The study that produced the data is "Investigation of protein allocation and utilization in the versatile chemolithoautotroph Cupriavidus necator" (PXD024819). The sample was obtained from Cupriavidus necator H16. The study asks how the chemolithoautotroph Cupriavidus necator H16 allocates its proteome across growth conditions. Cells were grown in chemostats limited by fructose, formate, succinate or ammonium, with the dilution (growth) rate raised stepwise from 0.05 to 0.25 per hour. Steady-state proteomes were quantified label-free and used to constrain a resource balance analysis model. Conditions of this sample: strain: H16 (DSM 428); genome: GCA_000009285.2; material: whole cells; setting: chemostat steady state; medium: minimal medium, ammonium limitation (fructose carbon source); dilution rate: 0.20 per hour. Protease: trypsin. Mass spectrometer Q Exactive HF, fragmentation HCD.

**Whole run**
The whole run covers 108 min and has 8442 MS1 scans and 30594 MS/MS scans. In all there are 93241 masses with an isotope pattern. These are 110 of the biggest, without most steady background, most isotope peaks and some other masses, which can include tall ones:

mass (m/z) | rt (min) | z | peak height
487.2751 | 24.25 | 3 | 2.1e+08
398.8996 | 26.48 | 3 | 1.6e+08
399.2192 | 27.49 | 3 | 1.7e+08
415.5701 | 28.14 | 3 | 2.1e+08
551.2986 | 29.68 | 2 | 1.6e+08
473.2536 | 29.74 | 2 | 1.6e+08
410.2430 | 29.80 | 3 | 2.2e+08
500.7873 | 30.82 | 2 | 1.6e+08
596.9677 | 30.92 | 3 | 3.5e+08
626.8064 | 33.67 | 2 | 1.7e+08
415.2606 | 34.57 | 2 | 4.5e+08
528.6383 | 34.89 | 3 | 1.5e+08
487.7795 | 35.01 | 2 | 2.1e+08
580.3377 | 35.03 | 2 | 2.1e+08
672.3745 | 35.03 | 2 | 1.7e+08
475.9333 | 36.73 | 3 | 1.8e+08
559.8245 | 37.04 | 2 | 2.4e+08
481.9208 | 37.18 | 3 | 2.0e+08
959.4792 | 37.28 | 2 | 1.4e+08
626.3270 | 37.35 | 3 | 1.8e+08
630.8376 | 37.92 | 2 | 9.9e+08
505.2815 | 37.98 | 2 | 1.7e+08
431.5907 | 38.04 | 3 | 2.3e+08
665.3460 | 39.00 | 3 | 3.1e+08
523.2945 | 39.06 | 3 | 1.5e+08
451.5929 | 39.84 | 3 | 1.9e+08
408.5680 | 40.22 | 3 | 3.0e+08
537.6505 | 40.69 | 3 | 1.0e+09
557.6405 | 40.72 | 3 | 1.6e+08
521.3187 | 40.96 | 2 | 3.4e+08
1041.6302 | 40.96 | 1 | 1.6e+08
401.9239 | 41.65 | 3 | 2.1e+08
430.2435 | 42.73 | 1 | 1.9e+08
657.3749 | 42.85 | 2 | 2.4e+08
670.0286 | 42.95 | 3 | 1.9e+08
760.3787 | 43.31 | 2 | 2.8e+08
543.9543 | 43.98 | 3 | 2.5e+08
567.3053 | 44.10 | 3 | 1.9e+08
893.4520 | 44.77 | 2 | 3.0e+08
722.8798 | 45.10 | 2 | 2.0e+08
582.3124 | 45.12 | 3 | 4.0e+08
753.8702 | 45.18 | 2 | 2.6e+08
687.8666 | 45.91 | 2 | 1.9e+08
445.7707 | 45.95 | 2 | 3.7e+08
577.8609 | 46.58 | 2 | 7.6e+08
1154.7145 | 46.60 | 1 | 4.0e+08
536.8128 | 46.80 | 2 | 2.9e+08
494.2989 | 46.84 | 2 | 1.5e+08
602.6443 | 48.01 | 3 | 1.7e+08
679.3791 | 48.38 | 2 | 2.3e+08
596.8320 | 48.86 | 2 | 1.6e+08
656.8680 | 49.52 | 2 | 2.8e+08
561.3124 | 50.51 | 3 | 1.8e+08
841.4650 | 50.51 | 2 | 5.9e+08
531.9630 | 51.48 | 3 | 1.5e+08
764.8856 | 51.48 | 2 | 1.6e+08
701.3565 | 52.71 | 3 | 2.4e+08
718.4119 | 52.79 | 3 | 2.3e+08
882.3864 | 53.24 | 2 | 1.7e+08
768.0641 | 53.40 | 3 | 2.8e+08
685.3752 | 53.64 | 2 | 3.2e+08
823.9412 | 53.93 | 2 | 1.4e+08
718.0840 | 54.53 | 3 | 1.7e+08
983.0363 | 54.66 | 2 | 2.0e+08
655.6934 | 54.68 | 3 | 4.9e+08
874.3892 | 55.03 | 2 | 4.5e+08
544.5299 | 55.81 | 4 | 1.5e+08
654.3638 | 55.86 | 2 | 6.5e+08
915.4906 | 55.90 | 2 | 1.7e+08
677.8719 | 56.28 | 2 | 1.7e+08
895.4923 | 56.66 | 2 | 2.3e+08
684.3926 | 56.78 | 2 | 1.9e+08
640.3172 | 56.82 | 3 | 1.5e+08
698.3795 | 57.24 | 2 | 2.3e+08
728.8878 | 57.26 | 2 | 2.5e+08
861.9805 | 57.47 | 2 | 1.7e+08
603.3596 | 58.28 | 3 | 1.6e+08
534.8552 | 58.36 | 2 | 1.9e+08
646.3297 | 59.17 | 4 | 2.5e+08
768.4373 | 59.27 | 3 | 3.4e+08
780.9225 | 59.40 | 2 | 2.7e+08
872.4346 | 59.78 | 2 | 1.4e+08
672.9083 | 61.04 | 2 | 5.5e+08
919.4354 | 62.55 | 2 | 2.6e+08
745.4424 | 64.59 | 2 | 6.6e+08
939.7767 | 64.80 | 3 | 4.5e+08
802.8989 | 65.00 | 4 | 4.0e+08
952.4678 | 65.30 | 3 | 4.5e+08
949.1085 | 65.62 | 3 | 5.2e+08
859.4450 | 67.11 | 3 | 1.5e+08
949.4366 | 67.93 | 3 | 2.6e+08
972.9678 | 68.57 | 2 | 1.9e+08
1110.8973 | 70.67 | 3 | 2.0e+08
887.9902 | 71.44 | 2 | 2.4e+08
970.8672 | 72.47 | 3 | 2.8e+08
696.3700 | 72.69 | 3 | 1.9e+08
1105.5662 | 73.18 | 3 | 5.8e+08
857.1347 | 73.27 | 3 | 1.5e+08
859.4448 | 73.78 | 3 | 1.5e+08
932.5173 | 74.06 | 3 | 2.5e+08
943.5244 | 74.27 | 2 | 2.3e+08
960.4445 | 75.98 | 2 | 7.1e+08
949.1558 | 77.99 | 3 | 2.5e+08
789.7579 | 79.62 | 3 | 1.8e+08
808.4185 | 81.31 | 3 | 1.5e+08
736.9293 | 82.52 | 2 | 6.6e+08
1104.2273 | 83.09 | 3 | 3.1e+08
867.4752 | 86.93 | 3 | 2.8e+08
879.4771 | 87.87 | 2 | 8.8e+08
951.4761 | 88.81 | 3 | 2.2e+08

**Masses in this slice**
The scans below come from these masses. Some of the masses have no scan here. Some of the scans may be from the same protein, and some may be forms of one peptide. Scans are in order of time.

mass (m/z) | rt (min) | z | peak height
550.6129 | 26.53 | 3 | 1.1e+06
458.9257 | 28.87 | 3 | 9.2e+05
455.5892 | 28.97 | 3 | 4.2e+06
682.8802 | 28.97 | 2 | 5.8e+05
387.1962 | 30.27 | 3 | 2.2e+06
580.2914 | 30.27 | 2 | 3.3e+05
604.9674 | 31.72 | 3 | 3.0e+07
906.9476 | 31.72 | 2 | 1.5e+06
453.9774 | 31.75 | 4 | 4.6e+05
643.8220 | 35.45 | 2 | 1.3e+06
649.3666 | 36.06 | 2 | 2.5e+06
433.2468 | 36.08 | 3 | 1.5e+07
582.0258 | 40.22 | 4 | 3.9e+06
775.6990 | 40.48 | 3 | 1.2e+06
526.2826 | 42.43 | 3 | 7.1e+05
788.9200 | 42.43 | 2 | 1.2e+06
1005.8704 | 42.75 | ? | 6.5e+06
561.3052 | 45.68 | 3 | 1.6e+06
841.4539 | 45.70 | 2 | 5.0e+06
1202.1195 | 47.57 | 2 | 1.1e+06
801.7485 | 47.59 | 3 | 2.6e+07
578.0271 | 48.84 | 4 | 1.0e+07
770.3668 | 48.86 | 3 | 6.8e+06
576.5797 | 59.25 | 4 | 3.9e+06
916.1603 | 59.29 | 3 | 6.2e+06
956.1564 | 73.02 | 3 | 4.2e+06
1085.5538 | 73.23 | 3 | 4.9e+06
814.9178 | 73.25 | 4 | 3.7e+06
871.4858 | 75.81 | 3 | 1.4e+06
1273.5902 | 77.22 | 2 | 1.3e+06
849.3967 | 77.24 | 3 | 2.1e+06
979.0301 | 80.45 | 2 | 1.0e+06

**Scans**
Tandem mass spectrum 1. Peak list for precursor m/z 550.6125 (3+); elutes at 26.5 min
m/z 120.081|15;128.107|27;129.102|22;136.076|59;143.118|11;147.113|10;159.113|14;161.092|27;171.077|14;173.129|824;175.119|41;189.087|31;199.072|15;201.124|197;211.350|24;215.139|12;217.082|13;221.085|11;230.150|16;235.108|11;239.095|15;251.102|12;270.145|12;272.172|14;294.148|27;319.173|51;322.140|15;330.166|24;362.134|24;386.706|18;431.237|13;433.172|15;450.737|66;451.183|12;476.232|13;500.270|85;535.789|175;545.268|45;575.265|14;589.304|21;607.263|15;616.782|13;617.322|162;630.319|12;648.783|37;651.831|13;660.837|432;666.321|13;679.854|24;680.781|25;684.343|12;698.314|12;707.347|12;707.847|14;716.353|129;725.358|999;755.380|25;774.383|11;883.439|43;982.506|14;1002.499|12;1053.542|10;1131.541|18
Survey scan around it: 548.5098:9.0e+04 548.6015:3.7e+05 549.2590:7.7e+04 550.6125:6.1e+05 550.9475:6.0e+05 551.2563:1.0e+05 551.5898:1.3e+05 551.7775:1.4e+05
Peak identities: 175.12 is y1, 319.17 is y3, 545.27 is y5, 386.71 is y7^2+, 450.74 is y8^2+, 500.27 is y9^2+, 535.79 is y10^2+, 617.32 is y11^2+, 660.84 is y12^2+, 725.36 is y13^2+, 201.12 is b2, 330.17 is b3, 684.34 is y6-NH3, 755.38 is y7-NH3, 883.44 is y8-NH3, 982.51 is y9-NH3, 1053.54 is y10-NH3, 651.83 is y12-H2O^2+, 716.35 is y13-H2O^2+, 173.13 is a2, 189.09 is int ES-CO, 199.07 is int ES-H2O, 217.08 is int ES, 235.11 is int YA, 251.10 is int SY, 322.14 is int SYA, 451.18 is int ESYA, 136.08 is imm(Y)
Leading candidate: SIESYAVQARPEGSR [99%]

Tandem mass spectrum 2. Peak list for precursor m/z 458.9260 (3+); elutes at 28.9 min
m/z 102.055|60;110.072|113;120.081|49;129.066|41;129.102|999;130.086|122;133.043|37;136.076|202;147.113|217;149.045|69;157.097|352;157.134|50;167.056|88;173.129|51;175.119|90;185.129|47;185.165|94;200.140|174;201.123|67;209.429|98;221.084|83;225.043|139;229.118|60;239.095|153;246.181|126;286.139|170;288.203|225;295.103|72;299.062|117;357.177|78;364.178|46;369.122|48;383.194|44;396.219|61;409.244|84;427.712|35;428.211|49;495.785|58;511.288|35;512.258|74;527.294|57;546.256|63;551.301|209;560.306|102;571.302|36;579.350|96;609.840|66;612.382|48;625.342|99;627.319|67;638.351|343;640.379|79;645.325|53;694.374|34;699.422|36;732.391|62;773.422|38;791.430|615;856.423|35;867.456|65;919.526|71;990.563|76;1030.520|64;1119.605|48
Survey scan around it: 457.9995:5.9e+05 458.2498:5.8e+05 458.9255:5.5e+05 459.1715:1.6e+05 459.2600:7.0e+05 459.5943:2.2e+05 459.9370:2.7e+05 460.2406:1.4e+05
Peak identities: 147.11 is y1, 246.18 is y2, 409.24 is y3, 579.35 is y5, 694.37 is y6, 791.43 is y7, 396.22 is y7^2+, 919.53 is y8, 990.56 is y9, 495.79 is y9^2+, 1119.61 is y10, 560.31 is y10^2+, 609.84 is y11^2+, 638.35 is y12^2+, 157.10 is b2, 130.09 is y1-NH3, 773.42 is y7-H2O, 551.30 is y10-H2O^2+, 129.10 is a2, 200.14 is int AK, 201.12 is int VE-CO, 229.12 is int VE, 286.14 is int GVE, 357.18 is int GVEA, 383.19 is int PDGI, 546.26 is int PDGIY, 645.33 is int PDGIYV, 102.06 is imm(E), 136.08 is imm(Y)
Leading candidate: VGVEAKPDGIYVK [99%]

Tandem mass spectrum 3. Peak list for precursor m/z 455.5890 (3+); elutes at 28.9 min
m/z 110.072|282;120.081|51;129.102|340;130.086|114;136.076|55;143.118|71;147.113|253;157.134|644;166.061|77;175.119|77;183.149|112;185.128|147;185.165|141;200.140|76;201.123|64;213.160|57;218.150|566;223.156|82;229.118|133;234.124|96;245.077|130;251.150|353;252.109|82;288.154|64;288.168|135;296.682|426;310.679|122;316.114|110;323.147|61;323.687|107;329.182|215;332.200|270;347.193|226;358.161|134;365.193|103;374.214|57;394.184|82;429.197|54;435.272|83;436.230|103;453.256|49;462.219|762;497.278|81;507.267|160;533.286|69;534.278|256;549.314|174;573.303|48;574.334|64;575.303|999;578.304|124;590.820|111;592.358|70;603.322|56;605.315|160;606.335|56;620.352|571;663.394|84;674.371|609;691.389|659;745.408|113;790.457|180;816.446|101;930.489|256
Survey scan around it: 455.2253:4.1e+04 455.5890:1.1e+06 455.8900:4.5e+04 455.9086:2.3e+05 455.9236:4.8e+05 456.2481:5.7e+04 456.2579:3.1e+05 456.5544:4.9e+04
Peak identities: 147.11 is y1, 218.15 is y2, 347.19 is y3, 462.22 is y4, 575.30 is y5, 288.15 is y5^2+, 674.37 is y6, 745.41 is y7, 816.45 is y8, 930.49 is y9, 534.28 is y10^2+, 590.82 is y11^2+, 185.13 is b2, 435.27 is b4, 549.31 is b5, 620.35 is b6, 310.68 is b6^2+, 691.39 is b7, 790.46 is b8, 129.10 is y1-H2O, 130.09 is y1-NH3, 200.14 is y2-H2O, 201.12 is y2-NH3, 329.18 is y3-H2O, 603.32 is b6-NH3, 157.13 is a2, 592.36 is a6, 663.39 is a7, 185.17 is int VI-CO, 213.16 is int VI, 223.16 is int LH-CO, 229.12 is int ID, 245.08 is int DE, 251.15 is int LH, 252.11 is int HN, 316.11 is int DEA, 323.15 is int HNA, 358.16 is int IDE, 365.19 is int LHN, 394.18 is int HNAA, 429.20 is int IDEA, 436.23 is int LHNA, 110.07 is imm(H)
Leading candidate: ALLHNAAVIDEAK [99%]

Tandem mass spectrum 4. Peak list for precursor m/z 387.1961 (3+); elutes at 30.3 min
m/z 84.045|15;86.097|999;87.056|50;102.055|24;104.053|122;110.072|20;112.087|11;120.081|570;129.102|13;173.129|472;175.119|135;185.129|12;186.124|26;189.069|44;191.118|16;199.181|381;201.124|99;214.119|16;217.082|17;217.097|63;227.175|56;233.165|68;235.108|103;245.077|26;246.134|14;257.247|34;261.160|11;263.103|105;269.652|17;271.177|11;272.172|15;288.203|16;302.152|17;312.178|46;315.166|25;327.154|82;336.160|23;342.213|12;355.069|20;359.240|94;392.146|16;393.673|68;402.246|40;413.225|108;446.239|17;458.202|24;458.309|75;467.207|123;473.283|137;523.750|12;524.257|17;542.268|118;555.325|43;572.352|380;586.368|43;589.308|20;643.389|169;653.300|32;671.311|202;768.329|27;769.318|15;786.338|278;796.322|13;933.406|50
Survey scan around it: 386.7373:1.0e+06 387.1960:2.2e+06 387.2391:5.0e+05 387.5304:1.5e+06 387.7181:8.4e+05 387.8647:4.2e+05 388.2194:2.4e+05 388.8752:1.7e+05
Peak identities: 175.12 is y1, 312.18 is y2, 413.23 is y3, 542.27 is y4, 671.31 is y5, 336.16 is y5^2+, 786.34 is y6, 393.67 is y6^2+, 933.41 is y7, 467.21 is y7^2+, 523.75 is y8^2+, 227.18 is b2, 524.26 is y4-H2O, 653.30 is y5-H2O, 327.15 is y5-H2O^2+, 768.33 is y6-H2O, 769.32 is y6-NH3, 458.20 is y7-H2O^2+, 199.18 is a2, 217.08 is int DE-CO, 233.17 is int IF-CO, 235.11 is int FD-CO, 245.08 is int DE, 261.16 is int IF, 263.10 is int FD, 392.15 is int FDE, 84.05 is imm(E-H2O), 86.10 is imm(L/I), 102.06 is imm(E), 110.07 is imm(H), 112.09 is imm(R-NH3), 120.08 is imm(F)
Leading candidate: LIFDEETHR [99%]

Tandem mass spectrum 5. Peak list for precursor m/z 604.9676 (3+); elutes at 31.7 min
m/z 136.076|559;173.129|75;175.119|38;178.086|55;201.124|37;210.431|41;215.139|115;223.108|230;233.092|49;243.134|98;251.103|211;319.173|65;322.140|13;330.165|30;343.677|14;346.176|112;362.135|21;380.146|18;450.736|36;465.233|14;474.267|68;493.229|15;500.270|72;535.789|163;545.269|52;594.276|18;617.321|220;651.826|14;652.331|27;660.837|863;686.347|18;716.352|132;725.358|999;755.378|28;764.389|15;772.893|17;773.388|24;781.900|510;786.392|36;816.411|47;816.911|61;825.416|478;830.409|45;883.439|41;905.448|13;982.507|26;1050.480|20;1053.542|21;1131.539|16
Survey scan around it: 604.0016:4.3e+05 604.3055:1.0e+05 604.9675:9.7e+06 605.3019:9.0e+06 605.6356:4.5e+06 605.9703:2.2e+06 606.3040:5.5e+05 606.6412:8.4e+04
Relative to scan 1, this peptide measures about 163.07 Da heavier. Recurring here: that scan's y3, y5, y8^2+, y9^2+, y10^2+, y11^2+, y12^2+ and y13^2+. Shifted by that mass: scan 1's b3 to 493.23 (b4 here).
Peak identities: 175.12 is y1, 319.17 is y3, 545.27 is y5, 450.74 is y8^2+, 500.27 is y9^2+, 535.79 is y10^2+, 617.32 is y11^2+, 660.84 is y12^2+, 725.36 is y13^2+, 781.90 is y14^2+, 825.42 is y15^2+, 251.10 is b2, 493.23 is b4, 755.38 is y7-NH3, 883.44 is y8-NH3, 982.51 is y9-NH3, 1053.54 is y10-NH3, 651.83 is y12-H2O^2+, 716.35 is y13-H2O^2+, 772.89 is y14-H2O^2+, 773.39 is y14-NH3^2+, 816.41 is y15-H2O^2+, 816.91 is y15-NH3^2+, 233.09 is b2-H2O, 346.18 is b3-H2O, 223.11 is a2, 465.23 is a4, 173.13 is int SI-CO, 201.12 is int SI, 215.14 is int IE-CO, 243.13 is int IE, 322.14 is int SYA, 330.17 is int SIE, 362.14 is int ESY-H2O, 380.15 is int ESY, 136.08 is imm(Y)
Leading candidate: YSIESYAVQARPEGSR [99%]

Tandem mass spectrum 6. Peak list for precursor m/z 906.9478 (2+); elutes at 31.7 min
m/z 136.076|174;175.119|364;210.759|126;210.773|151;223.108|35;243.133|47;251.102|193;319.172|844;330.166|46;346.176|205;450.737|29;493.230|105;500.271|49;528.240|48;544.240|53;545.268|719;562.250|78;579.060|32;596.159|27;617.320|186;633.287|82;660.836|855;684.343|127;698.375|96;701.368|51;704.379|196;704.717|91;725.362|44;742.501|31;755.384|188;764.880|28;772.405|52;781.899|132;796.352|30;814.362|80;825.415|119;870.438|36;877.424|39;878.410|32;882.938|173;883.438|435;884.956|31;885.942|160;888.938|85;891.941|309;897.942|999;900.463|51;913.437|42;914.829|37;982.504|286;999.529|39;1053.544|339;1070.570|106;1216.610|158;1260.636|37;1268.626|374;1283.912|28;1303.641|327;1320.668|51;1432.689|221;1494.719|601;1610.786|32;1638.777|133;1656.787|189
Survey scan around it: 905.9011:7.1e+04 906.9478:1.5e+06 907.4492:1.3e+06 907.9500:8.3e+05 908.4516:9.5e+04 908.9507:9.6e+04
The same neutral mass as scan 5, in a different charge state and at about the same time. The peaks in common include that scan's y5, y8^2+, y9^2+, y11^2+, y12^2+, y13^2+, y14^2+ and y15^2+.
Peak identities: 175.12 is y1, 319.17 is y3, 545.27 is y5, 701.37 is y6, 772.41 is y7, 900.46 is y8, 450.74 is y8^2+, 999.53 is y9, 500.27 is y9^2+, 1070.57 is y10, 617.32 is y11^2+, 1320.67 is y12, 660.84 is y12^2+, 725.36 is y13^2+, 781.90 is y14^2+, 825.42 is y15^2+, 251.10 is b2, 493.23 is b4, 814.36 is b7, 913.44 is b8, 1268.63 is b11, 1494.72 is b13, 1638.78 is b15, 528.24 is y5-NH3, 684.34 is y6-NH3, 755.38 is y7-NH3, 883.44 is y8-NH3, 982.50 is y9-NH3, 1053.54 is y10-NH3, 1216.61 is y11-NH3, 1303.64 is y12-NH3, 1432.69 is y13-NH3, 346.18 is b3-H2O, 562.25 is b5-H2O, 796.35 is b7-H2O, 223.11 is a2, 1610.79 is a15, 897.94 is precursor-H2O^2+, 243.13 is int IE, 330.17 is int SIE, 136.08 is imm(Y)
Leading candidate: YSIESYAVQARPEGSR [99%]

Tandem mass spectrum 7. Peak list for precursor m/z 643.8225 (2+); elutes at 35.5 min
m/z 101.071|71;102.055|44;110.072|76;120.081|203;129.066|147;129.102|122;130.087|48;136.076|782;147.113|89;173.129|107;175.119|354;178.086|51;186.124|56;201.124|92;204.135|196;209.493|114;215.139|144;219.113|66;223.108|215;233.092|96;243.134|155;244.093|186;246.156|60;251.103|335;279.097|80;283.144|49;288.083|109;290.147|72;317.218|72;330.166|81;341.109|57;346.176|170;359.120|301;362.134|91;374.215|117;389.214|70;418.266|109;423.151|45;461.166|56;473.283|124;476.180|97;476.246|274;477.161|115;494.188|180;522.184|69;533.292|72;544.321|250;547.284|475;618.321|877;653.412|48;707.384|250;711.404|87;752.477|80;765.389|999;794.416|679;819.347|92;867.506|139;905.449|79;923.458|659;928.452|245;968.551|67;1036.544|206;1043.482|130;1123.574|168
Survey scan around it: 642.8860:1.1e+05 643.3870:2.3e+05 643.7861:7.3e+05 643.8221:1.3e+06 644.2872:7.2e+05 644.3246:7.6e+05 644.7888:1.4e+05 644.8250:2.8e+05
Compared with scan 6, the neutral mass is about 526.25 Da lighter. Recurring here: scan 6's b2 and y1. Moved by the same mass: scan 6's y7 to 246.16 (y2 here), y8 to 374.22 (y3 here), y9 to 473.28 (y4 here), y10 to 544.32 (y5 here), y12 to 794.42 (y7 here).
Peak identities: 175.12 is y1, 246.16 is y2, 374.22 is y3, 473.28 is y4, 544.32 is y5, 707.38 is y6, 794.42 is y7, 923.46 is y8, 1036.54 is y9, 1123.57 is y10, 251.10 is b2, 905.45 is y8-H2O, 233.09 is b2-H2O, 346.18 is b3-H2O, 223.11 is a2, 330.17 is int SIE, 101.07 is imm(Q), 102.06 is imm(E), 136.08 is imm(Y)
Leading candidate: YSIESYAVQAR [99%]

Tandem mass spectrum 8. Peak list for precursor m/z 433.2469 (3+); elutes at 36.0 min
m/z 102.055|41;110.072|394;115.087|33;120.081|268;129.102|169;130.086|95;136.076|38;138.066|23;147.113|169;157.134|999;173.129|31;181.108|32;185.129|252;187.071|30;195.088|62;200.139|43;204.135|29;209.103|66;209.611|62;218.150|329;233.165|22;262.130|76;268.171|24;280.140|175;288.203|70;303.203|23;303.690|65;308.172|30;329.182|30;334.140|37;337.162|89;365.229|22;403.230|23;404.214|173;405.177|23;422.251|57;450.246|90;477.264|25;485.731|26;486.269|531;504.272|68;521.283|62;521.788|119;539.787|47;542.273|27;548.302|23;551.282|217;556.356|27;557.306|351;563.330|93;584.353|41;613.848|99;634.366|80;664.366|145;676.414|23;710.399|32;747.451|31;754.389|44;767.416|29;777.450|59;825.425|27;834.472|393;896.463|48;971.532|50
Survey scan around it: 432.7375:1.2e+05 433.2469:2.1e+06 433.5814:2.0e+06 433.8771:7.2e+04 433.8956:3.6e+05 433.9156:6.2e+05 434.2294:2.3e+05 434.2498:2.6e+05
Peak identities: 147.11 is y1, 218.15 is y2, 404.21 is y4, 551.28 is y5, 664.37 is y6, 777.45 is y7, 834.47 is y8, 971.53 is y9, 486.27 is y9^2+, 521.79 is y10^2+, 557.31 is y11^2+, 613.85 is y12^2+, 185.13 is b2, 521.28 is b6, 634.37 is b7, 747.45 is b8, 129.10 is y1-H2O, 130.09 is y1-NH3, 200.14 is y2-H2O, 329.18 is y3-H2O, 477.26 is y9-H2O^2+, 548.30 is y11-H2O^2+, 157.13 is a2, 181.11 is int AH-CO, 187.07 is int GE, 195.09 is int HG, 209.10 is int AH, 280.14 is int AAH, 308.17 is int HGI, 334.14 is int FGE, 337.16 is int AAHG, 405.18 is int FGEA, 102.06 is imm(E), 110.07 is imm(H), 120.08 is imm(F)
Leading candidate: ALAAHGILFGEAK [99%]

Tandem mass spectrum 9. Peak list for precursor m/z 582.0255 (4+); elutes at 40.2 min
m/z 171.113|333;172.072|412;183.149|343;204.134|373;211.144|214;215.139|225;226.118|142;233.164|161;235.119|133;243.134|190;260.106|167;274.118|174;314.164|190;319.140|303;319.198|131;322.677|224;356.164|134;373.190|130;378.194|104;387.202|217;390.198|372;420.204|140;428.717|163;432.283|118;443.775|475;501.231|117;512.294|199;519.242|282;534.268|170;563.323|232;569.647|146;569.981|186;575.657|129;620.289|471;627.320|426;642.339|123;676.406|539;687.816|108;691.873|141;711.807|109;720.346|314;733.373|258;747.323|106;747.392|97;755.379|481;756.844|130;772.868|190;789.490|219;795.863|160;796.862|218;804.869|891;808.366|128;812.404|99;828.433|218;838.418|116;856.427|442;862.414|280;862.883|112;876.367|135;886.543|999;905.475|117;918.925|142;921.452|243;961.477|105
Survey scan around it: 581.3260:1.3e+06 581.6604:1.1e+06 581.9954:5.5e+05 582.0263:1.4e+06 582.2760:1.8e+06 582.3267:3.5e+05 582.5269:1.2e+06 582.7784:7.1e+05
Peak identities: 204.13 is y2, 390.20 is y4, 519.24 is y5, 620.29 is y6, 733.37 is y7, 862.41 is y8, 961.48 is y9, 687.82 is y12^2+, 804.87 is y14^2+, 918.93 is y16^2+, 171.11 is b2, 796.86 is b14^2+, 501.23 is y5-H2O, 772.87 is y14-CH4SO^2+, 795.86 is y14-H2O^2+, 319.14 is int GNF, 747.32 is int PHHM(+15.99)EV
Leading candidate: GIGNFLDPHHM(+15.99)EVELTEGEGK [99%]

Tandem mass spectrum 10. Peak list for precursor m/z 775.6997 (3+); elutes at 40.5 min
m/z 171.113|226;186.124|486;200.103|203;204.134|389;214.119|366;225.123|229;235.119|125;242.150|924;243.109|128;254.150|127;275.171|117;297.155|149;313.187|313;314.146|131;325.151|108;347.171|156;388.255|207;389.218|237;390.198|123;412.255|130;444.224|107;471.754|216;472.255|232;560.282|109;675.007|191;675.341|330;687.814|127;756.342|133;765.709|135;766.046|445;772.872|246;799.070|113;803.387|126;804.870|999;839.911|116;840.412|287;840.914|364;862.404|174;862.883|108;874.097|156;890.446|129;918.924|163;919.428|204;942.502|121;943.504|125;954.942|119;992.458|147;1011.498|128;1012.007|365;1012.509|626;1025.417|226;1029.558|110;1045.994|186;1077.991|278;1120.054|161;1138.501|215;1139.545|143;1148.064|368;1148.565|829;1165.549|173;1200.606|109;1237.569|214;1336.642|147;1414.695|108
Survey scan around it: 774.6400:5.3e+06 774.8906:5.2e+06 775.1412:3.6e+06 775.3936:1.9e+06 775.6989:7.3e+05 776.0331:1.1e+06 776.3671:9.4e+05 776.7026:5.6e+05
Same neutral mass as scan 9, in a different charge state and at about the same time. Recurring here: scan 9's b2, y2, y4, y12^2+, y14^2+ and y16^2+.
Peak identities: 204.13 is y2, 390.20 is y4, 1237.57 is y11, 687.81 is y12^2+, 756.34 is y13^2+, 804.87 is y14^2+, 918.92 is y16^2+, 992.46 is y17^2+, 1077.99 is y19^2+, 171.11 is b2, 186.12 is y2-H2O, 772.87 is y14-CH4SO^2+, 1045.99 is y19-CH4SO^2+, 325.15 is b4-NH3, 919.43 is y16^2+ isotope
Leading candidate: GIGNFLDPHHM(+15.99)EVELTEGEGK [99%]
Another precursor seems to contribute: LQFAQNVGGGTPFVHQDVAADDRPADIAGK/4 at m/z 774.39, with 242.15 is b2, 275.17 is y3, 388.26 is y4, 389.22 is b3, 942.50 is y9

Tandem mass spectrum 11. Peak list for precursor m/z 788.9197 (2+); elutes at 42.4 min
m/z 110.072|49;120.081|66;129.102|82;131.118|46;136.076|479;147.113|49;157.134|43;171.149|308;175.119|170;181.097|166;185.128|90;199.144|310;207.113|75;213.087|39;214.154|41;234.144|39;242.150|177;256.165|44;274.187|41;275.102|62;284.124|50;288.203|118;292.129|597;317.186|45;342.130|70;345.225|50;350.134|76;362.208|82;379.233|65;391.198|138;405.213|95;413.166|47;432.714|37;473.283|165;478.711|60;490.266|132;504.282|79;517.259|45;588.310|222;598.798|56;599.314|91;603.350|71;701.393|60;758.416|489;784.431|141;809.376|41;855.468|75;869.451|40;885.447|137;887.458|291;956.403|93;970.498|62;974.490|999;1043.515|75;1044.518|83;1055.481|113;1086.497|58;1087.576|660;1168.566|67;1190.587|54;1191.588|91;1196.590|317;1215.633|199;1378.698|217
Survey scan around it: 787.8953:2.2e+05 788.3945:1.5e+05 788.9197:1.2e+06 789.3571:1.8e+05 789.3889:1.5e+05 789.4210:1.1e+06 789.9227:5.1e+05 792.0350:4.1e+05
Peak identities: 175.12 is y1, 274.19 is y2, 345.23 is y3, 473.28 is y4, 588.31 is y5, 701.39 is y6, 758.42 is y7, 887.46 is y8, 974.49 is y9, 1087.58 is y10, 1215.63 is y11, 1378.70 is y12, 199.14 is b2, 362.21 is b3, 490.27 is b4, 603.35 is b5, 869.45 is y8-H2O, 599.31 is y11-H2O^2+, 171.15 is a2, 214.15 is int QL-CO, 242.15 is int QL, 292.13 is int YQ, 391.20 is int VYQ, 405.21 is int YQL, 504.28 is int VYQL, 136.08 is imm(Y)
Leading candidate: VVYQLSEGIDQAVR [99%]
Another precursor seems to contribute: IAAEFGTPTYVYSR/2 at m/z 787.90, with 185.13 is b2, 256.17 is b3, 885.45 is y7, 1043.52 is y9, 1190.59 is y10

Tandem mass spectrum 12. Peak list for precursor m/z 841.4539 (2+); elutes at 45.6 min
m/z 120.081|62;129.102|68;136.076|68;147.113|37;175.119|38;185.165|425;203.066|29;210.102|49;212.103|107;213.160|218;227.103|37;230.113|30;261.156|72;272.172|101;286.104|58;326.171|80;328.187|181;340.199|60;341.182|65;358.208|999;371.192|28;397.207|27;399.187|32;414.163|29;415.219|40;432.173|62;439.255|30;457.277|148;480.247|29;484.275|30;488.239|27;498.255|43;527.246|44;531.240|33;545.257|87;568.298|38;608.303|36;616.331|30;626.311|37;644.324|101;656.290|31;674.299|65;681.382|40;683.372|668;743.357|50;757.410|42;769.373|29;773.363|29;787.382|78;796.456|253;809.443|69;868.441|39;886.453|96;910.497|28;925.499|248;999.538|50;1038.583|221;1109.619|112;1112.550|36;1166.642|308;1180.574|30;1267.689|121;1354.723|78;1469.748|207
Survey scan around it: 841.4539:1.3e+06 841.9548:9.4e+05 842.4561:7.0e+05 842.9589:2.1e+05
Peak identities: 147.11 is y1, 261.16 is y2, 358.21 is y3, 457.28 is y4, 683.37 is y6, 796.46 is y7, 925.50 is y8, 1038.58 is y9, 1109.62 is y10, 1166.64 is y11, 1267.69 is y12, 1354.72 is y13, 1469.75 is y14, 213.16 is b2, 328.19 is b3, 415.22 is b4, 644.32 is b7, 757.41 is b8, 886.45 is b9, 999.54 is b10, 129.10 is y1-H2O, 340.20 is y3-H2O, 341.18 is y3-NH3, 397.21 is b4-H2O, 498.26 is b5-H2O, 626.31 is b7-H2O, 868.44 is b9-H2O, 185.17 is a2, 616.33 is a7, 203.07 is int DS, 212.10 is int PN, 227.10 is int PE, 230.11 is int TGA, 326.17 is int PEV, 371.19 is int GALE, 439.26 is int LPEV
Leading candidate: IVDSTGALELPEVPNK [99%]

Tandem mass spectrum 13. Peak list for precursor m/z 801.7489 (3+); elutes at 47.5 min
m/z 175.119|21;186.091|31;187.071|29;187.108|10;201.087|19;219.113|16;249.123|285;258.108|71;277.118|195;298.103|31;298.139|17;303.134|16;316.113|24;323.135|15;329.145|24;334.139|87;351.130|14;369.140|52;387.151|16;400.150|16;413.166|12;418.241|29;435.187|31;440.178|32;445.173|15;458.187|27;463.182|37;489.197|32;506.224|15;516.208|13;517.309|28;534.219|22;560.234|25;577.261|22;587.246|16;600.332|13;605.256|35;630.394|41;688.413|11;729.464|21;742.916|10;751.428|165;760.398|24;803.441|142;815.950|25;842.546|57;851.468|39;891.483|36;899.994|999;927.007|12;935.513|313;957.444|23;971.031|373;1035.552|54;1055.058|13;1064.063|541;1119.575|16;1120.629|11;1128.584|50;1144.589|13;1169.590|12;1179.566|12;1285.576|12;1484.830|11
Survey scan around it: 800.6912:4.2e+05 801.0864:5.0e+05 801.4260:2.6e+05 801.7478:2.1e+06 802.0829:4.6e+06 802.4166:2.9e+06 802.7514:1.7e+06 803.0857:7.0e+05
Peak identities: 175.12 is y1, 418.24 is y4, 517.31 is y5, 630.39 is y6, 729.46 is y7, 842.55 is y8, 1120.63 is y10, 751.43 is y13^2+, 815.95 is y14^2+, 851.47 is y15^2+, 899.99 is y16^2+, 935.51 is y17^2+, 971.03 is y18^2+, 1035.55 is y19^2+, 1064.06 is y20^2+, 1128.58 is y21^2+, 277.12 is b2, 334.14 is b3, 463.18 is b4, 534.22 is b5, 605.26 is b6, 1484.83 is y13-NH3, 742.92 is y13-NH3^2+, 891.48 is y16-NH3^2+, 927.01 is y17-NH3^2+, 1055.06 is y20-H2O^2+, 1119.58 is y21-H2O^2+, 445.17 is b4-H2O, 516.21 is b5-H2O, 587.25 is b6-H2O, 249.12 is a2, 435.19 is a4, 506.22 is a5, 577.26 is a6, 187.07 is int EG, 187.11 is int VS, 201.09 is int EA, 258.11 is int GEA, 298.10 is int EGE-H2O, 298.14 is int PAE, 316.11 is int EGE, 329.15 is int GEAA, 387.15 is int EGEA
Leading candidate: FEGEAAPAEPQRYDLVLVSVGR [99%]

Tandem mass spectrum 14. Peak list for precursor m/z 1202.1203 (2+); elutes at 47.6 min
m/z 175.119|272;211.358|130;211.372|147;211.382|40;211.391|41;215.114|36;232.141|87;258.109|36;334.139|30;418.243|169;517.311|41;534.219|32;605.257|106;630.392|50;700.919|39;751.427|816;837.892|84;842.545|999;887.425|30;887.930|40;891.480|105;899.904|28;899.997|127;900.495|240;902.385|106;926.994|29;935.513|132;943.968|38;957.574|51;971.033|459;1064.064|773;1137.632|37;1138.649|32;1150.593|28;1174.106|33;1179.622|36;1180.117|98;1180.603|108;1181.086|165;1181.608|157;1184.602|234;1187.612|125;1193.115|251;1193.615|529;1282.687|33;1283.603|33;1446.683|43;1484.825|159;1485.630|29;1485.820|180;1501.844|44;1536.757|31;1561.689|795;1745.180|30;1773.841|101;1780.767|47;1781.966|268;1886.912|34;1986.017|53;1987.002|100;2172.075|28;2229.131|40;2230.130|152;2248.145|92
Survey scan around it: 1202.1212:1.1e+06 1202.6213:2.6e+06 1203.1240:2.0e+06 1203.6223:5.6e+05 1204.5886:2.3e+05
Same neutral mass as scan 13, at another charge and at about the same time. Shared peaks include that scan's y5, y6, y8, y13^2+, y16^2+, y17^2+, y18^2+ and y20^2+.
Peak identities: 175.12 is y1, 232.14 is y2, 418.24 is y4, 517.31 is y5, 630.39 is y6, 842.55 is y8, 957.57 is y9, 1501.84 is y13, 751.43 is y13^2+, 900.00 is y16^2+, 935.51 is y17^2+, 971.03 is y18^2+, 1064.06 is y20^2+, 334.14 is b3, 534.22 is b5, 605.26 is b6, 902.39 is b9, 1283.60 is b12, 1561.69 is b14, 837.89 is b15^2+, 1773.84 is b16, 887.43 is b16^2+, 1886.91 is b17, 943.97 is b17^2+, 1986.02 is b18, 2172.08 is b20, 2229.13 is b21, 215.11 is y2-NH3, 1484.83 is y13-NH3, 1781.97 is y16-NH3, 891.48 is y16-NH3^2+, 926.99 is y17-NH3^2+, 1193.12 is precursor-H2O^2+, 1193.62 is precursor-NH3^2+, 258.11 is int GEA, 887.93 is b16^2+ isotope, 900.50 is y16^2+ isotope, 1485.82 is y13-NH3 isotope
Leading candidate: FEGEAAPAEPQRYDLVLVSVGR [99%]

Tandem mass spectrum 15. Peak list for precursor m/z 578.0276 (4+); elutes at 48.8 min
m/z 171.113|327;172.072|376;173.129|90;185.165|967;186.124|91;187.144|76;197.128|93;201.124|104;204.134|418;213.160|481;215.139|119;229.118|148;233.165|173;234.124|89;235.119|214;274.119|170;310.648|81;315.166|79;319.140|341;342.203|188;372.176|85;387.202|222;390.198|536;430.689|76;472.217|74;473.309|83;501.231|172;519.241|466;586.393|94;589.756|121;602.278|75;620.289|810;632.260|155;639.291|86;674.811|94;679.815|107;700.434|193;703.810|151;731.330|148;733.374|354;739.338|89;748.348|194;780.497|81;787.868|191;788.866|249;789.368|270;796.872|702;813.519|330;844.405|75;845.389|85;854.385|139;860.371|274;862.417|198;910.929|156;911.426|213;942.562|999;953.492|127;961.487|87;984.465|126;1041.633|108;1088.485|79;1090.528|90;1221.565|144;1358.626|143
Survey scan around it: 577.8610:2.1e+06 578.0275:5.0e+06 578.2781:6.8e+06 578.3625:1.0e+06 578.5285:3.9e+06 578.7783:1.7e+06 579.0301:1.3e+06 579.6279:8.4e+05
Against scan 9, the neutral mass is about 15.99 Da lighter. The peaks in common include scan 9's b2, y2, y4, y5, y6, y7, y8 and y9. Shifted by that mass, divided by the ion's charge: that scan's b14^2+ to 788.87, y12^2+ to 679.82, y14^2+ to 796.87, y16^2+ to 910.93.
Peak identities: 204.13 is y2, 390.20 is y4, 519.24 is y5, 620.29 is y6, 310.65 is y6^2+, 733.37 is y7, 862.42 is y8, 961.49 is y9, 1090.53 is y10, 1221.57 is y11, 1358.63 is y12, 679.82 is y12^2+, 748.35 is y13^2+, 796.87 is y14^2+, 854.39 is y15^2+, 910.93 is y16^2+, 984.47 is y17^2+, 171.11 is b2, 674.81 is b12^2+, 788.87 is b14^2+, 186.12 is y2-H2O, 315.17 is y3-H2O, 501.23 is y5-H2O, 602.28 is y6-H2O, 844.41 is y8-H2O, 739.34 is y13-H2O^2+, 787.87 is y14-H2O^2+, 472.22 is b5-NH3, 172.07 is int GN, 187.14 is int LT-CO, 197.13 is int LT-H2O, 201.12 is int LD-CO, 215.14 is int LT, 229.12 is int LD, 235.12 is int PH, 319.14 is int GNF, 372.18 is int PHH, 632.26 is int PHHME, 731.33 is int PHHMEV, 789.37 is b14^2+ isotope, 911.43 is y16^2+ isotope
Leading candidate: GIGNFLDPHHMEVELTEGEGK [99%]
Another precursor seems to contribute: LVELNLQVVK/2 at m/z 577.86, with 213.16 is b2, 342.20 is b3, 473.31 is y4, 586.39 is y5, 700.43 is y6, 813.52 is y7, 942.56 is y8, 1041.63 is y9

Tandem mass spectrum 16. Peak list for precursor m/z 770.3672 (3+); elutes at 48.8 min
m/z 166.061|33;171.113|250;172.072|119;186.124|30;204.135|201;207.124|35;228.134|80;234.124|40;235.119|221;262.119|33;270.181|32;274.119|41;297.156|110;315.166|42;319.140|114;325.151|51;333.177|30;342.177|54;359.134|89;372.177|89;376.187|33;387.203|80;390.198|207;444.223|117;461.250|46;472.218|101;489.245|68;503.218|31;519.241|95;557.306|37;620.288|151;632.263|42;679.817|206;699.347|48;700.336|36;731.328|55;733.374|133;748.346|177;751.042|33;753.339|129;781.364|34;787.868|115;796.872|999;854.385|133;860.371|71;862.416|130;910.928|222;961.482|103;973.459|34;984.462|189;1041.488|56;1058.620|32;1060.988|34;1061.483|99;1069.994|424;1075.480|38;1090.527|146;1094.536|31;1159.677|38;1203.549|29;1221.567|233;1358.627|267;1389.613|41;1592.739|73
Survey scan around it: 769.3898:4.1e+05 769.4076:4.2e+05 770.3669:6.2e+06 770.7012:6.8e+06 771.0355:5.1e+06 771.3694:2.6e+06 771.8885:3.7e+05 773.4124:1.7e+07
Same neutral mass as scan 15, in a different charge state and at about the same time. Shared peaks include that scan's y11, y12, y12^2+, y13^2+, y14^2+, y15^2+, y16^2+ and y17^2+.
Peak identities: 204.14 is y2, 333.18 is y3, 390.20 is y4, 519.24 is y5, 620.29 is y6, 733.37 is y7, 862.42 is y8, 961.48 is y9, 1090.53 is y10, 1221.57 is y11, 1358.63 is y12, 679.82 is y12^2+, 748.35 is y13^2+, 1592.74 is y14, 796.87 is y14^2+, 854.39 is y15^2+, 910.93 is y16^2+, 984.46 is y17^2+, 1041.49 is y18^2+, 1069.99 is y19^2+, 171.11 is b2, 228.13 is b3, 342.18 is b4, 489.25 is b5, 186.12 is y2-H2O, 315.17 is y3-H2O, 1203.55 is y11-H2O, 787.87 is y14-H2O^2+, 1060.99 is y19-H2O^2+, 1061.48 is y19-NH3^2+, 325.15 is b4-NH3, 472.22 is b5-NH3, 699.35 is b7-H2O, 700.34 is b7-NH3, 461.25 is a5, 172.07 is int GN, 207.12 is int PH-CO, 234.12 is int NF-CO, 235.12 is int PH, 262.12 is int NF, 319.14 is int GNF, 372.18 is int PHH, 376.19 is int FLD, 503.22 is int PHHM, 632.26 is int PHHME, 731.33 is int PHHMEV
Leading candidate: GIGNFLDPHHMEVELTEGEGK [99%]

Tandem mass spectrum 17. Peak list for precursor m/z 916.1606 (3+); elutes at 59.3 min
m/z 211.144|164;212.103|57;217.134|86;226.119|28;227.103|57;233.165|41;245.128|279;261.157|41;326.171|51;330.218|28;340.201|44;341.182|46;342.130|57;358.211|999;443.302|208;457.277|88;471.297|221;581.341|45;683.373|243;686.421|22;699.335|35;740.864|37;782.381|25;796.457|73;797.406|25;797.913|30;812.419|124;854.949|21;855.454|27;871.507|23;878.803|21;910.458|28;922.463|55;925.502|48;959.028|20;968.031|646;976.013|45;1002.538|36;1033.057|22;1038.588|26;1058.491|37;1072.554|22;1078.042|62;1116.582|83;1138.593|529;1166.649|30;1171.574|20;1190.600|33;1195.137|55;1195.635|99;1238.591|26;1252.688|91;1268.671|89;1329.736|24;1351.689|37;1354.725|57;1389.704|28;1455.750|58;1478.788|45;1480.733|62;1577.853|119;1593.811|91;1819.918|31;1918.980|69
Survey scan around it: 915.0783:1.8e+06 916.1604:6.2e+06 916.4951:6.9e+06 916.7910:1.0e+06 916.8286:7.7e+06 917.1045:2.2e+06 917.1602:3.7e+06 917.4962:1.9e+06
Relative to scan 12, the neutral mass is about 1064.57 Da heavier. Recurring here: scan 12's y2, y4, y6, y7, y8, y9, y11 and y13.
Peak identities: 261.16 is y2, 457.28 is y4, 683.37 is y6, 796.46 is y7, 925.50 is y8, 1038.59 is y9, 1166.65 is y11, 1354.73 is y13, 968.03 is y18^2+, 1138.59 is y21^2+, 1268.67 is y23^2+, 211.14 is b2, 358.21 is b3, 471.30 is b4, 812.42 is b7, 854.95 is b16^2+, 976.01 is b18^2+, 1195.14 is b22^2+, 341.18 is y3-NH3, 959.03 is y18-H2O^2+, 340.20 is b3-H2O, 330.22 is a3, 443.30 is a4, 212.10 is int PN, 217.13 is int PF-CO, 227.10 is int PE, 245.13 is int PF, 326.17 is int PEV, 342.13 is int PED, 581.34 is int PRIVD, 699.34 is int PFIPED, 855.45 is b16^2+ isotope, 1195.64 is b22^2+ isotope
Leading candidate: LPFIPEDPRIVDSTGALELPEVPNK [99%]

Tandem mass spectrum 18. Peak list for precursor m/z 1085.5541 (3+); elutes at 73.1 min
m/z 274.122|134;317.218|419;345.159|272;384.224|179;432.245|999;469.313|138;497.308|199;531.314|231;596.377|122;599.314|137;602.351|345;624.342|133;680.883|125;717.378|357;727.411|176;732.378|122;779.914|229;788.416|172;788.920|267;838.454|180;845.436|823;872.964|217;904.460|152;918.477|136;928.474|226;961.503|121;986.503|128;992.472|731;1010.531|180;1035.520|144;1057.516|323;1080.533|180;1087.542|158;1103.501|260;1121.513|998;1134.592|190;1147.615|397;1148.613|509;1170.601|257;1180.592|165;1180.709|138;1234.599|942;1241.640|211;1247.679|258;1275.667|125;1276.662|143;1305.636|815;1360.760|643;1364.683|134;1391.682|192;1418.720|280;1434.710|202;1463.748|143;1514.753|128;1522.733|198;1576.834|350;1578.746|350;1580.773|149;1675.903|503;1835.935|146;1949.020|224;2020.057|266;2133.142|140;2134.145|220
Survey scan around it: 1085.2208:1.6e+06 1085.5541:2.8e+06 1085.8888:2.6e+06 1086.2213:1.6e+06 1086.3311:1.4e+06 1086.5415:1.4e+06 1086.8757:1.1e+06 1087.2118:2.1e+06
Peak identities: 317.22 is y3, 432.25 is y4, 531.31 is y5, 602.35 is y6, 717.38 is y7, 788.42 is y8, 845.44 is y9, 992.47 is y10, 1121.51 is y11, 1234.60 is y12, 1305.64 is y13, 1418.72 is y14, 1578.75 is y15, 384.22 is b5, 497.31 is b6, 596.38 is b7, 1134.59 is b13, 1247.68 is b14, 624.34 is b14^2+, 1360.76 is b15, 680.88 is b15^2+, 1576.83 is b17, 788.92 is b17^2+, 1675.90 is b18, 838.45 is b18^2+, 1835.94 is b19, 918.48 is b19^2+, 1949.02 is b20, 2020.06 is b21, 1010.53 is b21^2+, 2133.14 is b22, 928.47 is y10-CH4SO, 1057.52 is y11-CH4SO, 1103.50 is y11-H2O, 1170.60 is y12-CH4SO, 1241.64 is y13-CH4SO, 1514.75 is y15-CH4SO, 779.91 is b17-H2O^2+, 469.31 is a6, 274.12 is int C(+57.02)L, 345.16 is int C(+57.02)LA, 2134.15 is b22 isotope
Leading candidate: VIGGGIVGTHAGDLISEVC(+57.02)LAIEM(+15.99)GADAVDIGK via the M+1 peak [99%]

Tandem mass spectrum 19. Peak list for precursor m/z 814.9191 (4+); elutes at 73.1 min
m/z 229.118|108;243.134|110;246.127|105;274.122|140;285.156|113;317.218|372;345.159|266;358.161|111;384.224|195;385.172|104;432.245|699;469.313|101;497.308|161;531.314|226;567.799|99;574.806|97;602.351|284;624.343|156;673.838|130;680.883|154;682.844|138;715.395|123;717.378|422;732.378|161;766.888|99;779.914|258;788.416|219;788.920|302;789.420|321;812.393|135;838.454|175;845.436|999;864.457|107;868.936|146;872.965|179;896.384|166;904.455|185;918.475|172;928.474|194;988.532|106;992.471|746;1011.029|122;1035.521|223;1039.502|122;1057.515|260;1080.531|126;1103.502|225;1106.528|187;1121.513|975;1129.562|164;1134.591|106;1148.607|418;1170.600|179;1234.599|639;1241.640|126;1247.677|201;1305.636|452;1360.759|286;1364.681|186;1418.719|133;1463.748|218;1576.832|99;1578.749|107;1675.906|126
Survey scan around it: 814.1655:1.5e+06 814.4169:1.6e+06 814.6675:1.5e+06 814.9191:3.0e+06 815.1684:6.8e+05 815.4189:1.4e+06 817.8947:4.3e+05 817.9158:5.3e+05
Peak identities: 317.22 is y3, 432.25 is y4, 531.31 is y5, 602.35 is y6, 717.38 is y7, 788.42 is y8, 845.44 is y9, 992.47 is y10, 1121.51 is y11, 1234.60 is y12, 1305.64 is y13, 1418.72 is y14, 1578.75 is y15, 384.22 is b5, 497.31 is b6, 1134.59 is b13, 567.80 is b13^2+, 1247.68 is b14, 624.34 is b14^2+, 1360.76 is b15, 680.88 is b15^2+, 1576.83 is b17, 788.92 is b17^2+, 1675.91 is b18, 838.45 is b18^2+, 918.48 is b19^2+, 928.47 is y10-CH4SO, 1057.52 is y11-CH4SO, 1103.50 is y11-H2O, 1170.60 is y12-CH4SO, 1241.64 is y13-CH4SO, 715.40 is b16-H2O^2+, 779.91 is b17-H2O^2+, 469.31 is a6, 229.12 is int DL, 243.13 is int IE, 246.13 is int C(+57.02)L-CO, 274.12 is int C(+57.02)L, 285.16 is int IGGG, 345.16 is int C(+57.02)LA, 789.42 is b17^2+ isotope
Leading candidate: VIGGGIVGTHAGDLISEVC(+57.02)LAIEM(+15.99)GADAVDIGK via the M+3 peak [99%]

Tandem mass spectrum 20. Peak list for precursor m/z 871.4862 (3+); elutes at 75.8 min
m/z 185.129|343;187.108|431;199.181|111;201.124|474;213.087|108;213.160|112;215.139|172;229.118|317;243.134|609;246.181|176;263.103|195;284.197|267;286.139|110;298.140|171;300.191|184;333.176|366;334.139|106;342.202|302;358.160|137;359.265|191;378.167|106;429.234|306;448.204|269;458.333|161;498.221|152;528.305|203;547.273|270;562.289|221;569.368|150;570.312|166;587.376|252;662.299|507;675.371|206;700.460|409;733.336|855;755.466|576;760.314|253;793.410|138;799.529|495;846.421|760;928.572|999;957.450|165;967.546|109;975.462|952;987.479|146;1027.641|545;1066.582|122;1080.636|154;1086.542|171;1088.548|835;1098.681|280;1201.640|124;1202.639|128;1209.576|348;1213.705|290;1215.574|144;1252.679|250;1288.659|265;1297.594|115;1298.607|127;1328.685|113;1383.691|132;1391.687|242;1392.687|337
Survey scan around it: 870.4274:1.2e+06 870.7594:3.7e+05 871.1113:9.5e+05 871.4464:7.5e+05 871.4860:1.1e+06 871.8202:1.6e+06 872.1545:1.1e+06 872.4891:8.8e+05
Peak identities: 246.18 is y2, 359.27 is y3, 458.33 is y4, 587.38 is y5, 700.46 is y6, 799.53 is y7, 928.57 is y8, 1027.64 is y9, 1098.68 is y10, 1213.71 is y11, 187.11 is b2, 300.19 is b3, 429.23 is b4, 528.31 is b5, 755.47 is b7, 967.55 is b9, 1080.64 is b10, 1252.68 is b12, 793.41 is b15^2+, 569.37 is y5-H2O, 286.14 is int DIG, 334.14 is int FDA, 342.20 is int VIE, 498.22 is int PDIGD
Leading candidate: SVIEVKVPDIGDFDAVEVIEVLVK [99%]

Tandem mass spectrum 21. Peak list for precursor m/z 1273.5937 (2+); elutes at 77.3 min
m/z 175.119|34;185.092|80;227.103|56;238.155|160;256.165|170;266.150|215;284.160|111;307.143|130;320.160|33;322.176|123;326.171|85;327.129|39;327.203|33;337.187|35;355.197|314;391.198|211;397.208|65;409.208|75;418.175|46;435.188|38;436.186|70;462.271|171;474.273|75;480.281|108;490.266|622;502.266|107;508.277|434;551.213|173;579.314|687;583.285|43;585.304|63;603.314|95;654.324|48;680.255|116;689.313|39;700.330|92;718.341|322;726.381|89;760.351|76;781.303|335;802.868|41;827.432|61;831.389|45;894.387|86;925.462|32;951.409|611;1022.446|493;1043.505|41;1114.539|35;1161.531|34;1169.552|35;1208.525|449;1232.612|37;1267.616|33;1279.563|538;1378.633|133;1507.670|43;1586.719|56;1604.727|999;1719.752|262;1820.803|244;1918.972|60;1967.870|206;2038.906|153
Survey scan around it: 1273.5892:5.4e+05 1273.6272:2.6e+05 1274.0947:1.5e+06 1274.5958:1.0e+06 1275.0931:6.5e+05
Peak identities: 307.14 is y2, 436.19 is y3, 551.21 is y4, 680.26 is y5, 781.30 is y6, 894.39 is y7, 951.41 is y8, 1022.45 is y9, 1208.53 is y10, 1279.56 is y11, 1378.63 is y12, 1507.67 is y13, 1604.73 is y14, 802.87 is y14^2+, 1719.75 is y15, 1820.80 is y16, 1967.87 is y17, 2038.91 is y18, 1161.53 is y21^2+, 322.18 is b3, 409.21 is b4, 508.28 is b5, 579.31 is b6, 726.38 is b7, 827.43 is b8, 1267.62 is b12, 418.18 is y3-H2O, 1586.72 is y14-H2O, 391.20 is b4-H2O, 490.27 is b5-H2O, 480.28 is a5, 185.09 is int PS, 227.10 is int PE, 266.15 is int PSV-H2O, 284.16 is int PSV, 320.16 is int AFT, 326.17 is int PEV, 355.20 is int PSVA, 397.21 is int PEVA, 435.19 is int AFTD, 502.27 is int PSVAF, 583.29 is int PEVAW, 603.31 is int PSVAFT, 654.32 is int PEVAWA
Leading candidate: (-17.03)-QIPSVAFTDPEVAWAGLTEDEC(+57.02)K [99%]

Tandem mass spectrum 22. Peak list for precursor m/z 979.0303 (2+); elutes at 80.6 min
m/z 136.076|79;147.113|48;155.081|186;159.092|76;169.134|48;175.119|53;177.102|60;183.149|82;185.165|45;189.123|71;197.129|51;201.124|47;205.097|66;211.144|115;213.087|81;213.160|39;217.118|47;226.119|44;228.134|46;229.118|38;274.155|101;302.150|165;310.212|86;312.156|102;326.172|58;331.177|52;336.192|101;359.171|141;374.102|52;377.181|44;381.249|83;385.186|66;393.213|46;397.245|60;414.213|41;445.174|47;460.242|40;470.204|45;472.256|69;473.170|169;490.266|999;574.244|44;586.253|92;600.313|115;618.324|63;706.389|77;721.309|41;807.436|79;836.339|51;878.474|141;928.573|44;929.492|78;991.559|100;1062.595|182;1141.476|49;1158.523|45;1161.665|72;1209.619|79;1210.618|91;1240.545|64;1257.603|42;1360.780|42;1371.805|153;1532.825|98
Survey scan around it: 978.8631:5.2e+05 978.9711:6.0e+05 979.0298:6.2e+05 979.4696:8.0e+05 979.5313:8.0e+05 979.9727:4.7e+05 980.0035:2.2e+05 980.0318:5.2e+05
Peak identities: 147.11 is y1, 928.57 is y8, 1360.78 is y12, 1532.83 is y14, 929.49 is y17^2+, 197.13 is b2, 312.16 is b3, 1158.52 is b11, 1257.60 is b12, 169.13 is a2
Leading candidate: VPDIGDFDAVEVIEVLVK [90%]

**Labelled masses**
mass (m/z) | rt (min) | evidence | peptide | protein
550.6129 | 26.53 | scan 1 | SIESYAVQARPEGSR | cbbS
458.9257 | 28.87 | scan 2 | VGVEAKPDGIYVK | pdhL
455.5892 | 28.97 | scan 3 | ALLHNAAVIDEAK | pdhL
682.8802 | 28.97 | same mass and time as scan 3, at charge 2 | ALLHNAAVIDEAK | pdhL
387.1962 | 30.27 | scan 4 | LIFDEETHR | pdhL
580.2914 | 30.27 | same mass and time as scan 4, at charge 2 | LIFDEETHR | pdhL
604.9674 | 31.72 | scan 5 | YSIESYAVQARPEGSR | cbbS
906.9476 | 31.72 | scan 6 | YSIESYAVQARPEGSR | cbbS
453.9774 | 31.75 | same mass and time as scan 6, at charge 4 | YSIESYAVQARPEGSR | cbbS
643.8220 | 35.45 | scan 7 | YSIESYAVQAR | cbbS
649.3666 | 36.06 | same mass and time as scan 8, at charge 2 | ALAAHGILFGEAK | pdhL
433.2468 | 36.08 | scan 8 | ALAAHGILFGEAK | pdhL
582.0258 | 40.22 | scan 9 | GIGNFLDPHHM(+15.99)EVELTEGEGK | pdhL
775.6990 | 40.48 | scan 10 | GIGNFLDPHHM(+15.99)EVELTEGEGK | pdhL
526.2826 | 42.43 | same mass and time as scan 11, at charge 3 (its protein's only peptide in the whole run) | VVYQLSEGIDQAVR | Conserved hypothetical secreted protein (Q0K5U6) (rests on one peptide)
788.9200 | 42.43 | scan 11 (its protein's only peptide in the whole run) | VVYQLSEGIDQAVR | Conserved hypothetical secreted protein (Q0K5U6) (rests on one peptide)
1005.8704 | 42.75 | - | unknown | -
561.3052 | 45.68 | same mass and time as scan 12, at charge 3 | IVDSTGALELPEVPNK | pdhL
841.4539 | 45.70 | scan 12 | IVDSTGALELPEVPNK | pdhL
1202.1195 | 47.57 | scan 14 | FEGEAAPAEPQRYDLVLVSVGR | pdhL
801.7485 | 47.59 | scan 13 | FEGEAAPAEPQRYDLVLVSVGR | pdhL
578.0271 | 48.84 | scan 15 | GIGNFLDPHHMEVELTEGEGK | pdhL
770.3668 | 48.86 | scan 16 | GIGNFLDPHHMEVELTEGEGK | pdhL
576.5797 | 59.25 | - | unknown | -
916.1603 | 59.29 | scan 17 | LPFIPEDPRIVDSTGALELPEVPNK | pdhL
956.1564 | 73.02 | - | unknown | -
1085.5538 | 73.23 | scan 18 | VIGGGIVGTHAGDLISEVC(+57.02)LAIEM(+15.99)GADAVDIGK via the M+1 peak | pdhL
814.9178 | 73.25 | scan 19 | VIGGGIVGTHAGDLISEVC(+57.02)LAIEM(+15.99)GADAVDIGK via the M+3 peak | pdhL
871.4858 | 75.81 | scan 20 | SVIEVKVPDIGDFDAVEVIEVLVK | pdhL
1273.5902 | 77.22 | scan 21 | (-17.03)-QIPSVAFTDPEVAWAGLTEDEC(+57.02)K | pdhL
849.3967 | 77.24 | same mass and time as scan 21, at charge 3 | (-17.03)-QIPSVAFTDPEVAWAGLTEDEC(+57.02)K | pdhL
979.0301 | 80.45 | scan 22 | VPDIGDFDAVEVIEVLVK | pdhL

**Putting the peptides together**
- Scans 1, 5, 6 and 7: 3 peptides of Ribulose bisphosphate carboxylase small subunit, plasmid (cbbS, Q59102). These scans cover residues 123-138 of its 139 residues.
- Scans 2, 3, 4, 8, 9, 10, 12, 13, 14, 15, 16, 17, 18, 19, 20, 21 and 22: 12 peptides of Dihydrolipoyl dehydrogenase (pdhL, Q0KBV8). These scans cover residues 2-25, 169-194, 229-249, 274-298, 361-395, 468-490 and 521-562 of its 594 residues.